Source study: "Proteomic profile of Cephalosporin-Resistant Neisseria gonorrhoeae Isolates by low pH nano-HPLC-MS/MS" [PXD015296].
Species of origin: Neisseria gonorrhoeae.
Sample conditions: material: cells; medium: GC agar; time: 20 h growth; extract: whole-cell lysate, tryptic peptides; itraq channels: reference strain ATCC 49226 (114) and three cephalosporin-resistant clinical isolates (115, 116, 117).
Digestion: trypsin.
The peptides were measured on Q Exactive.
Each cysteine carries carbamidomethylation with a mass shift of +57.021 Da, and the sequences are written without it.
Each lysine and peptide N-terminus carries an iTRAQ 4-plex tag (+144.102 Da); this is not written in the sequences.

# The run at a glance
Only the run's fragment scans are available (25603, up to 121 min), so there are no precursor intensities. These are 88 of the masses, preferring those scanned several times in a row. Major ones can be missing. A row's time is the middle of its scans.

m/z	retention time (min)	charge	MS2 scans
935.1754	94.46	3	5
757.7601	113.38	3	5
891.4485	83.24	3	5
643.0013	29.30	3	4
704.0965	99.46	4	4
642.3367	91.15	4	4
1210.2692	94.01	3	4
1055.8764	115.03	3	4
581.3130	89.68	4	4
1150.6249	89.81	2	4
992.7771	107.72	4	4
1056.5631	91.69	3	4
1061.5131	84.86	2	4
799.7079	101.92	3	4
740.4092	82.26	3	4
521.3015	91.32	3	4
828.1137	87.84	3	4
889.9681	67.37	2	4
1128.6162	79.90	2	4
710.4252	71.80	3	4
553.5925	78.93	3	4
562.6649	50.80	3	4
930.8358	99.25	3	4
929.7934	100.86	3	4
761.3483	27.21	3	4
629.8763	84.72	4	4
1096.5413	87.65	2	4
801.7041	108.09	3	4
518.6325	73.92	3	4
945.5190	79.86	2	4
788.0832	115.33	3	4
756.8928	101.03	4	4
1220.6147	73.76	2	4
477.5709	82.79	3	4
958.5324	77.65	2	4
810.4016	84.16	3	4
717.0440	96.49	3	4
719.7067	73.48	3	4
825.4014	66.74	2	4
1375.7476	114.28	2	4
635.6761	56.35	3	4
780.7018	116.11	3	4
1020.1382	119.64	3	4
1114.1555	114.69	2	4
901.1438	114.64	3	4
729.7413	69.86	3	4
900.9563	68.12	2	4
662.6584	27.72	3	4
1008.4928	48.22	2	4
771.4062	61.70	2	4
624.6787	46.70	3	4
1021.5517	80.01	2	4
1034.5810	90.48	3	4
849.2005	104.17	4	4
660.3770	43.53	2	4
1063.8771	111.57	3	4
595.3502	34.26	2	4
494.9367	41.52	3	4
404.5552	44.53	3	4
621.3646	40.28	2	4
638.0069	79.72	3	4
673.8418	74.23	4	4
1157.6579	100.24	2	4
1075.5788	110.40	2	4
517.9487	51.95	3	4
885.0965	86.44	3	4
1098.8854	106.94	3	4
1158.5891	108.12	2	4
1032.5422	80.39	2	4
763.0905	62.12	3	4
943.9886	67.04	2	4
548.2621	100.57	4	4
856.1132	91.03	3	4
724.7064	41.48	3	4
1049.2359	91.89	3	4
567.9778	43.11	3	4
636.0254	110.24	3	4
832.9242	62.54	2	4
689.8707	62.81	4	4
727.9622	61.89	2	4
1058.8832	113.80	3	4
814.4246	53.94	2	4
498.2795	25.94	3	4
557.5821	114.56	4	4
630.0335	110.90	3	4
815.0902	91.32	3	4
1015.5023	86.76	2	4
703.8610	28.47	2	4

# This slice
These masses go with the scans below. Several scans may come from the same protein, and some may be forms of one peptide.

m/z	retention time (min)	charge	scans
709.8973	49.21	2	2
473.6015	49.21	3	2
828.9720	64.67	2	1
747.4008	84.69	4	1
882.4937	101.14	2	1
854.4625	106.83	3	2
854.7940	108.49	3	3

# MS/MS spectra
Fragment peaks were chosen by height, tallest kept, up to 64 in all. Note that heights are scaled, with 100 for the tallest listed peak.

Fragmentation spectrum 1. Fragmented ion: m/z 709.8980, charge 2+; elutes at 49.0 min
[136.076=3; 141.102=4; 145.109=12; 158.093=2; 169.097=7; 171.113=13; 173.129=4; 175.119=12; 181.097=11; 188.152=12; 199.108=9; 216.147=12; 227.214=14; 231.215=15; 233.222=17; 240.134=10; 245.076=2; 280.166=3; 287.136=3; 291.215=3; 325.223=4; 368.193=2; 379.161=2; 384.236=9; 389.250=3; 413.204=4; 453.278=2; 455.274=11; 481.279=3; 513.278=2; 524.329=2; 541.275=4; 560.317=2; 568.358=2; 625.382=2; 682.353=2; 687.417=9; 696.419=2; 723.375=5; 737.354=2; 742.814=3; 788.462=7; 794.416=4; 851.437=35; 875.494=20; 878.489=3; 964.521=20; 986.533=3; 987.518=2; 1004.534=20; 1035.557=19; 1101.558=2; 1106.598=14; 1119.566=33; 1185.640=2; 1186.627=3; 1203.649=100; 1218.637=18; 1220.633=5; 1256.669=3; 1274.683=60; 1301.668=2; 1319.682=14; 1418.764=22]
Best hit: APAAIGAYSQAVR (firm, 99%)
Source protein: Ribonuclease (ridA, A0A1D3FG25)
Interpreted peaks: 136.076: immonium Y; 141.102: int. PA-CO; 145.109: tag ion; 158.093: y1-NH3; 169.097: int. PA; 171.113: int. IG; 175.119: y1; 188.152: a1; 216.147: b1; 240.134: int. PAA; 287.136: int. SQA; 379.161: int. YSQ; 384.236: b3; 455.274: b4; 481.279: int. PAAIGA; 560.317: y5; 568.358: b5; 625.382: b6; 696.419: b7; 723.375: y6; 794.416: y7; 851.437: y8; 964.521: y9; 1035.557: y10; 1106.598: y11; 1185.640: y12-H2O; 1186.627: y12-NH3; 1203.649: y12

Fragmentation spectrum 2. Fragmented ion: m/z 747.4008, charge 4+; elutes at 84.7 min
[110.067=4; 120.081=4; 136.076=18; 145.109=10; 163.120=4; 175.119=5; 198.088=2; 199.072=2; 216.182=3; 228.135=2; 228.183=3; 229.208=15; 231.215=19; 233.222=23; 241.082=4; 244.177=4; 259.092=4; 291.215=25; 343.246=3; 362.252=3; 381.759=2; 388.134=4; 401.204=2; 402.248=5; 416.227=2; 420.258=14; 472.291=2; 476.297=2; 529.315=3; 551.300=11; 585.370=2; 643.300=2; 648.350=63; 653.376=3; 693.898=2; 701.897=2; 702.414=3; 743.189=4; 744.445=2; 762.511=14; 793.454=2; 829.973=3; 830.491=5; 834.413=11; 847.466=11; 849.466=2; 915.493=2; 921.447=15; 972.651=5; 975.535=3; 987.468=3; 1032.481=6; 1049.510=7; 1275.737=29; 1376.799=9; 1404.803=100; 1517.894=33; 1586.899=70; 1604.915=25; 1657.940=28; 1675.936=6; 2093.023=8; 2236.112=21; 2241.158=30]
Best hit: VVFKPLSSEEISAYVQSGEPMEK (firm, 99%)
Source protein: dTTP/UTP pyrophosphatase (NGO_0180, Q5FA52)
Interpreted peaks: 120.081: immonium F; 136.076: immonium Y; 145.109: tag ion; 216.182: a1; 228.135: int. VQ; 241.082: int. EE-H2O; 244.177: b1; 259.092: int. EE; 291.215: y1; 343.246: b2; 381.759: b4 2+; 401.204: int. EISA; 402.248: y2-H2O; 420.258: y2; 551.300: y3; 648.350: y4; 693.898: b10-H2O 2+; 762.511: b4; 829.973: b13-NH3 2+; 834.413: y6; 921.447: y7; 972.651: b6; 1032.481: y8-NH3; 1049.510: y8; 1275.737: b9; 1376.799: a10; 1404.803: b10; 1517.894: b11; 1586.899: b12-H2O; 1604.915: b12; 1657.940: b13-H2O; 1675.936: b13

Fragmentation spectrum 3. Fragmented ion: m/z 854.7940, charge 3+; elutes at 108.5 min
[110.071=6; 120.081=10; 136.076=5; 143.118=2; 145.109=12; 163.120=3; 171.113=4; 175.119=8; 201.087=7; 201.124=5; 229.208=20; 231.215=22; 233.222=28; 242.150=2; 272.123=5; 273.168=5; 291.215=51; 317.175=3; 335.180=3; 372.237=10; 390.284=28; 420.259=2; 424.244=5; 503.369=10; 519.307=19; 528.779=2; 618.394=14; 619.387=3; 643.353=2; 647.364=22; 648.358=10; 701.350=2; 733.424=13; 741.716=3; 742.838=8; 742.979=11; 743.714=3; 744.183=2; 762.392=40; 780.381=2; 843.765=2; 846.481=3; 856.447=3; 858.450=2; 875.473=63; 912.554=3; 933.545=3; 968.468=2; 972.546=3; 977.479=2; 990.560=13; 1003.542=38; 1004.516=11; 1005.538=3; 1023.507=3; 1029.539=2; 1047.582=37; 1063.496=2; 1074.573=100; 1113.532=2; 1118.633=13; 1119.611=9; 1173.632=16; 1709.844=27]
Best hit: QVFQN(deam)LQAVAEAAGGSLDDIVK (firm, 98%)
Source protein: Ribonuclease (ridA, A0A1D3FG25)
Interpreted peaks: 120.081: immonium F; 143.118: int. AV-CO; 145.109: tag ion; 171.113: int. AV; 201.087: int. AE; 201.124: int. SL; 242.150: int. LQ; 272.123: int. AEA; 273.168: b1; 291.215: y1; 372.237: b2; 390.284: y2; 503.369: y3; 519.307: b3; 618.394: y4; 647.364: b4; 733.424: y5; 762.392: b5; 858.450: b6-NH3; 875.473: b6; 933.545: y7; 972.546: y8-H2O; 990.560: y8; 1003.542: b7; 1047.582: y9; 1074.573: b8; 1173.632: b9

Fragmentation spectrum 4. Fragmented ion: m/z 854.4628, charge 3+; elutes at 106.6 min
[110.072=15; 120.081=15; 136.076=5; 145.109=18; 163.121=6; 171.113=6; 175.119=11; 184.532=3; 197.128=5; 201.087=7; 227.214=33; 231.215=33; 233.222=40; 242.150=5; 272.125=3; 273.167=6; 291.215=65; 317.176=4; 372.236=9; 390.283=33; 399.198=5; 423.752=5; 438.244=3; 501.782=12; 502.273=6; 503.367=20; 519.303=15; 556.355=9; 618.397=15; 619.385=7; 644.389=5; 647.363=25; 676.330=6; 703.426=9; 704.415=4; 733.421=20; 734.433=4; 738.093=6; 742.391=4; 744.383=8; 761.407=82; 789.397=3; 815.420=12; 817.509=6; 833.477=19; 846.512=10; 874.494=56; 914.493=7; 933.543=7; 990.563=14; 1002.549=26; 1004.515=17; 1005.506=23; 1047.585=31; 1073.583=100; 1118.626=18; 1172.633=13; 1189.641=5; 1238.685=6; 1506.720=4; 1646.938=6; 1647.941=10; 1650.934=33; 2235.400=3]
Against scan 3, the neutral mass is about 0.99 Da lighter. Shared peaks include scan 3's y1, y2, y3, y4, y5, y7, y8 and y9. Moved by the same mass: scan 3's b5 to 761.407, b6 to 874.494, b7 to 1002.549, b8 to 1073.583, b9 to 1172.633.
Best hit: QVFQNLQAVAEAAGGSLDDIVK (firm, 99%)
Source protein: Ribonuclease (ridA, A0A1D3FG25)
Interpreted peaks: 120.081: immonium F; 145.109: tag ion; 171.113: int. AV; 201.087: int. AE; 242.150: int. LQ; 272.125: int. AEA; 273.167: b1; 291.215: y1; 372.236: b2; 390.283: y2; 423.752: y6 2+; 502.273: b3-NH3; 503.367: y3; 519.303: b3; 618.397: y4; 647.363: b4; 733.421: y5; 744.383: b5-NH3; 761.407: b5; 846.512: y6; 874.494: b6; 933.543: y7; 990.563: y8; 1002.549: b7; 1047.585: y9; 1073.583: b8; 1118.626: y10; 1172.633: b9; 1189.641: y11

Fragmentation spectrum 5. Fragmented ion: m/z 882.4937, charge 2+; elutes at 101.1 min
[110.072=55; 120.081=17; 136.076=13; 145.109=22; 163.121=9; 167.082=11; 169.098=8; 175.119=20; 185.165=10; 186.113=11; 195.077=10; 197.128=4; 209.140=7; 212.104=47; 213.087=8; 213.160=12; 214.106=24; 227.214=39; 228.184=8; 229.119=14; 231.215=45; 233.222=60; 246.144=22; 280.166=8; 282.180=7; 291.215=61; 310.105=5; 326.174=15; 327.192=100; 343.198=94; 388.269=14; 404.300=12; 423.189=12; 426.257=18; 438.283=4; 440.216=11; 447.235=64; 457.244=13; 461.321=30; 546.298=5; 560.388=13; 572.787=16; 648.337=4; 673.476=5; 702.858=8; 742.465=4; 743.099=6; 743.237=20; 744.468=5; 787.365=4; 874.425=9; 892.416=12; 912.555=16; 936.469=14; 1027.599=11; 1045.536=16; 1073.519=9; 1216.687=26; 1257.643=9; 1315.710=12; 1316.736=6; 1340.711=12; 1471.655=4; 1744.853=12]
Best hit: none found

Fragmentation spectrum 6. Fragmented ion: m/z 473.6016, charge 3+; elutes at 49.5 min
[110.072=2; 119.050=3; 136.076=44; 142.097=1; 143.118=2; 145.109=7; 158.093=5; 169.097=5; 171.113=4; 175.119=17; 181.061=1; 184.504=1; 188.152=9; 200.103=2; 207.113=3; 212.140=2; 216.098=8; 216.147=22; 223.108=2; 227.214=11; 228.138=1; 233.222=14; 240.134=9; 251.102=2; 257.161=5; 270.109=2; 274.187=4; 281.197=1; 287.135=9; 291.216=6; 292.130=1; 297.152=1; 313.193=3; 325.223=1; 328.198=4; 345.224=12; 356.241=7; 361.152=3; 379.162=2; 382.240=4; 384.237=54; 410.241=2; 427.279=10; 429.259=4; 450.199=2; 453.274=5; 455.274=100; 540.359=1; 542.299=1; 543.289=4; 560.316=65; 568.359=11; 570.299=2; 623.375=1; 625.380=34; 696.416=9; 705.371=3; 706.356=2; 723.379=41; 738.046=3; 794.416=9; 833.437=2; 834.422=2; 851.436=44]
The same neutral mass as scan 1, at another charge. The peaks in common include scan 1's b5, b6, b7, y1, y5, y6, y7 and y8.
Best hit: APAAIGAYSQAVR (firm, 99%)
Source protein: Ribonuclease (ridA, A0A1D3FG25)
Interpreted peaks: 136.076: immonium Y; 143.118: int. IG-CO; 145.109: tag ion; 158.093: y1-NH3; 169.097: int. PA; 171.113: int. IG; 175.119: y1; 188.152: a1; 200.103: int. QA; 216.098: int. SQ; 216.147: b1; 223.108: int. YS-CO; 240.134: int. PAA; 251.102: int. YS; 257.161: y2-NH3; 274.187: y2; 287.135: int. SQA; 292.130: int. GAY; 328.198: y3-NH3; 345.224: y3; 356.241: a3; 361.152: int. YSQ-H2O; 379.162: int. YSQ; 384.237: b3; 410.241: int. PAAIG; 427.279: a4; 450.199: int. AYSQ; 455.274: b4; 540.359: a5; 543.289: y5-NH3; 560.316: y5; 568.359: b5; 625.380: b6; 696.416: b7; 705.371: y6-H2O; 706.356: y6-NH3; 723.379: y6; 794.416: y7; 851.436: y8

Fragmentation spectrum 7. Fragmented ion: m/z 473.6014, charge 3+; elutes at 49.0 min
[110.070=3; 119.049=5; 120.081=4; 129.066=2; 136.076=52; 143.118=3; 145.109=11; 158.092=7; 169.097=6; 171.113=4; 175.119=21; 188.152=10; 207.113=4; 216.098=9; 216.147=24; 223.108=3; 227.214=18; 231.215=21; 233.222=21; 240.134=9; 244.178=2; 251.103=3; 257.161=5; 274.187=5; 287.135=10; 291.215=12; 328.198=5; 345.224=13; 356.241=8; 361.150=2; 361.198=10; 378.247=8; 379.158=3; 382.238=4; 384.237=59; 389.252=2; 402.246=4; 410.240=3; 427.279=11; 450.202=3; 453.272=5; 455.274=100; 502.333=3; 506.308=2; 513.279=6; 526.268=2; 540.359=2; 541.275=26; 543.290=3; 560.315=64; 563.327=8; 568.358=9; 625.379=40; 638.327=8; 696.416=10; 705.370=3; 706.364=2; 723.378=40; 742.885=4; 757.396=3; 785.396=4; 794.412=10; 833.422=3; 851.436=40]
Same precursor as scan 6. The peaks in common include that scan's b7, y1, y2, y3, y5, y6, y7 and y8.
Best hit: APAAIGAYSQAVR (firm, 99%)
Source protein: Ribonuclease (ridA, A0A1D3FG25)
Interpreted peaks: 129.066: int. GA; 136.076: immonium Y; 143.118: int. IG-CO; 145.109: tag ion; 158.092: y1-NH3; 169.097: int. PA; 171.113: int. IG; 175.119: y1; 188.152: a1; 216.098: int. SQ; 216.147: b1; 223.108: int. YS-CO; 240.134: int. PAA; 251.103: int. YS; 257.161: y2-NH3; 274.187: y2; 287.135: int. SQA; 328.198: y3-NH3; 345.224: y3; 356.241: a3; 361.150: int. YSQ-H2O; 379.158: int. YSQ; 384.237: b3; 410.240: int. PAAIG; 427.279: a4; 450.202: int. AYSQ; 455.274: b4; 540.359: a5; 543.290: y5-NH3; 560.315: y5; 568.358: b5; 625.379: b6; 696.416: b7; 705.370: y6-H2O; 723.378: y6; 794.412: y7; 833.422: y8-H2O; 851.436: y8

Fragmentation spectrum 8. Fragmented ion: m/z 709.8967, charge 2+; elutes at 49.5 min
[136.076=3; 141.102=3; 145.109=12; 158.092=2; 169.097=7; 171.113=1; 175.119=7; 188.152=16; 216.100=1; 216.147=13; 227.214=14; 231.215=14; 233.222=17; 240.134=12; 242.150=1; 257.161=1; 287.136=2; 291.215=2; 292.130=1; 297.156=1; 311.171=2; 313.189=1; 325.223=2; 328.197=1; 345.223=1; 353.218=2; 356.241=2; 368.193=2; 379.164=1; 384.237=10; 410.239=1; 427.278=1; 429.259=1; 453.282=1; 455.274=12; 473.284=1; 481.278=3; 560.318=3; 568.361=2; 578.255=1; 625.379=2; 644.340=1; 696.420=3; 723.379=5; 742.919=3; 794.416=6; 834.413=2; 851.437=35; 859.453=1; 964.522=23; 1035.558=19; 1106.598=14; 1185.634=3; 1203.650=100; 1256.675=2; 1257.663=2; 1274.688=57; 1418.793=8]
Same precursor as scan 1. Shared peaks include scan 1's y5, y6, y7, y8, y9, y10, y11 and y12.
Best hit: APAAIGAYSQAVR (firm, 99%)
Source protein: Ribonuclease (ridA, A0A1D3FG25)
Interpreted peaks: 136.076: immonium Y; 141.102: int. PA-CO; 145.109: tag ion; 158.092: y1-NH3; 169.097: int. PA; 171.113: int. IG; 175.119: y1; 188.152: a1; 216.100: int. SQ; 216.147: b1; 240.134: int. PAA; 242.150: int. AIG; 257.161: y2-NH3; 287.136: int. SQA; 292.130: int. GAY; 313.189: int. AAIG; 328.197: y3-NH3; 345.223: y3; 353.218: int. PAAI; 356.241: a3; 379.164: int. YSQ; 384.237: b3; 410.239: int. PAAIG; 427.278: a4; 455.274: b4; 473.284: y4; 481.278: int. PAAIGA; 560.318: y5; 568.361: b5; 625.379: b6; 696.420: b7; 723.379: y6; 794.416: y7; 834.413: y8-NH3; 851.437: y8; 964.522: y9; 1035.558: y10; 1106.598: y11; 1185.634: y12-H2O; 1203.650: y12; 1418.793: precursor

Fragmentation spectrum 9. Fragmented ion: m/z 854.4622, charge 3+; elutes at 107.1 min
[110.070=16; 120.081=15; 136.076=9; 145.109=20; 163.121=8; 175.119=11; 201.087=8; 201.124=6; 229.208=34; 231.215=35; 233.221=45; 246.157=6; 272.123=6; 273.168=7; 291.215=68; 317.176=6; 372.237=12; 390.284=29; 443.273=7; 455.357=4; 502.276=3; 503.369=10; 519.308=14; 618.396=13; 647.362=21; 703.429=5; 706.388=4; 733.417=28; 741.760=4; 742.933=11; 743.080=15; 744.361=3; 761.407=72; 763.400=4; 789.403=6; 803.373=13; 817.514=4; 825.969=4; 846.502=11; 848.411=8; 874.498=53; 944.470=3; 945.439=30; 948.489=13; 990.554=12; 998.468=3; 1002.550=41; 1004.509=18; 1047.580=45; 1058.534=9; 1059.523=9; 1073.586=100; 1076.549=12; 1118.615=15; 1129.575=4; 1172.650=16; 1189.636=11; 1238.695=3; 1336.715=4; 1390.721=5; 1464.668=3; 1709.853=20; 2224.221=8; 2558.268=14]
The same precursor as scan 4. Recurring here: that scan's y3, y4, y5, y6, y8, y9, y10 and y11.
Best hit: QVFQNLQAVAEAAGGSLDDIVK (firm, 99%)
Source protein: Ribonuclease (ridA, A0A1D3FG25)
Interpreted peaks: 120.081: immonium F; 145.109: tag ion; 201.087: int. AE; 201.124: int. SL; 272.123: int. AEA; 273.168: b1; 291.215: y1; 372.237: b2; 390.284: y2; 502.276: b3-NH3; 503.369: y3; 519.308: b3; 618.396: y4; 647.362: b4; 733.417: y5; 761.407: b5; 846.502: y6; 874.498: b6; 990.554: y8; 1002.550: b7; 1047.580: y9; 1073.586: b8; 1118.615: y10; 1172.650: b9; 1189.636: y11
Probably mixed in: QGILFLVHGEVTDPEIDIFDR (3+), giving 175.119: y1; 443.273: b3; 703.429: b5; 1004.509: y8; 1238.695: b10

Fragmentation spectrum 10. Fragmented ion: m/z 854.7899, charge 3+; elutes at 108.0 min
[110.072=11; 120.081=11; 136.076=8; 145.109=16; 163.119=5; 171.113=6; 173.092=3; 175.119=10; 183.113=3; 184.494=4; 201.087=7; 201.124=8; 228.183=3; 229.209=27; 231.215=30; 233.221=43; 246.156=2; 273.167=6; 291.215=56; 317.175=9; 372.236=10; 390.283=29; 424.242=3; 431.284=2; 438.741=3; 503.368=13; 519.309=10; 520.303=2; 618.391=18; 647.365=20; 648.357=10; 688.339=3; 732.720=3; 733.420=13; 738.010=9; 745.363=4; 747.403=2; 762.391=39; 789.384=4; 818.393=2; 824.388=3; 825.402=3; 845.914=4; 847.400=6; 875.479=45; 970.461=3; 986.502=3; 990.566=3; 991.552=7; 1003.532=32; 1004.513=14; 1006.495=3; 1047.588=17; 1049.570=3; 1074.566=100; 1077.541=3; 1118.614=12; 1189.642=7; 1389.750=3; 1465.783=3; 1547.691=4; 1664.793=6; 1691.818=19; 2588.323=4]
Same precursor as scan 3. The peaks in common include scan 3's b8, y1, y2, y3, y4, y5, y8 and y9.
Best hit: QVFQN(deam)LQAVAEAAGGSLDDIVK (firm, 98%)
Source protein: Ribonuclease (ridA, A0A1D3FG25)
Interpreted peaks: 120.081: immonium F; 145.109: tag ion; 171.113: int. AV; 173.092: int. AE-CO; 183.113: int. SL-H2O; 201.087: int. AE; 201.124: int. SL; 273.167: b1; 291.215: y1; 372.236: b2; 390.283: y2; 503.368: y3; 519.309: b3; 618.391: y4; 647.365: b4; 733.420: y5; 745.363: b5-NH3; 762.391: b5; 875.479: b6; 986.502: b7-NH3; 990.566: y8; 1003.532: b7; 1047.588: y9; 1074.566: b8; 1118.614: y10; 1189.642: y11; 1389.750: y13

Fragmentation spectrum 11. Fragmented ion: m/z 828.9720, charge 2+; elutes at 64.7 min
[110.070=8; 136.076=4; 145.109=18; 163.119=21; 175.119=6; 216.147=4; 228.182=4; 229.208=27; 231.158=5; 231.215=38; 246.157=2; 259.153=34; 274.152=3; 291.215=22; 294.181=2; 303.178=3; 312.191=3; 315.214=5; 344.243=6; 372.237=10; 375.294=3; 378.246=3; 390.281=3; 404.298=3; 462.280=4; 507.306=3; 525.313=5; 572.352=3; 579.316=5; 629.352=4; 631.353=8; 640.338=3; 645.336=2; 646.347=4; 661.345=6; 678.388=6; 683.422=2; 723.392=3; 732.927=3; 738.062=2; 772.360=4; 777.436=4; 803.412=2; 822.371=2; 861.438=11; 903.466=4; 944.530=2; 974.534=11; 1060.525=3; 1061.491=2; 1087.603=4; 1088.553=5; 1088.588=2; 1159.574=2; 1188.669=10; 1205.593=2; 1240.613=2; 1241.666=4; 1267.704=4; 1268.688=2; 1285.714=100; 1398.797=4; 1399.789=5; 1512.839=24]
Best hit: NIPTLITEQQISR (firm, 99%)
Source protein: Tyrosine recombinase XerD (xerD, A0AB74ESF4)
Interpreted peaks: 145.109: tag ion; 175.119: y1; 231.158: a1; 259.153: b1; 294.181: int. IPT-H2O; 312.191: int. IPT; 344.243: a2; 372.237: b2; 631.353: y5; 683.422: b5; 861.438: y7; 974.534: y8; 1087.603: y9; 1188.669: y10; 1267.704: y11-H2O; 1268.688: y11-NH3; 1285.714: y11; 1398.797: y12; 1399.789: y12 isotope

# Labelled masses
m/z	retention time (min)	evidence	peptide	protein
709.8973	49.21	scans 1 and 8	APAAIGAYSQAVR	ridA
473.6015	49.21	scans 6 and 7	APAAIGAYSQAVR	ridA
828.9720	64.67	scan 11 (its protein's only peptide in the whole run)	NIPTLITEQQISR	xerD (rests on one peptide)
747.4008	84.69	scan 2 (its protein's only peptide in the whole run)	VVFKPLSSEEISAYVQSGEPMEK	NGO_0180 (rests on one peptide)
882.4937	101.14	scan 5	unknown	-
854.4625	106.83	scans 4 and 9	QVFQNLQAVAEAAGGSLDDIVK	ridA
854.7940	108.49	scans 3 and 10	QVFQN(deam)LQAVAEAAGGSLDDIVK	ridA

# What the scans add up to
- Scans 1, 3, 4, 6, 7, 8, 9 and 10: 2 peptides of Ribonuclease (ridA, A0A1D3FG25). These scans cover residues 11-23 and 55-76 of its 129 residues.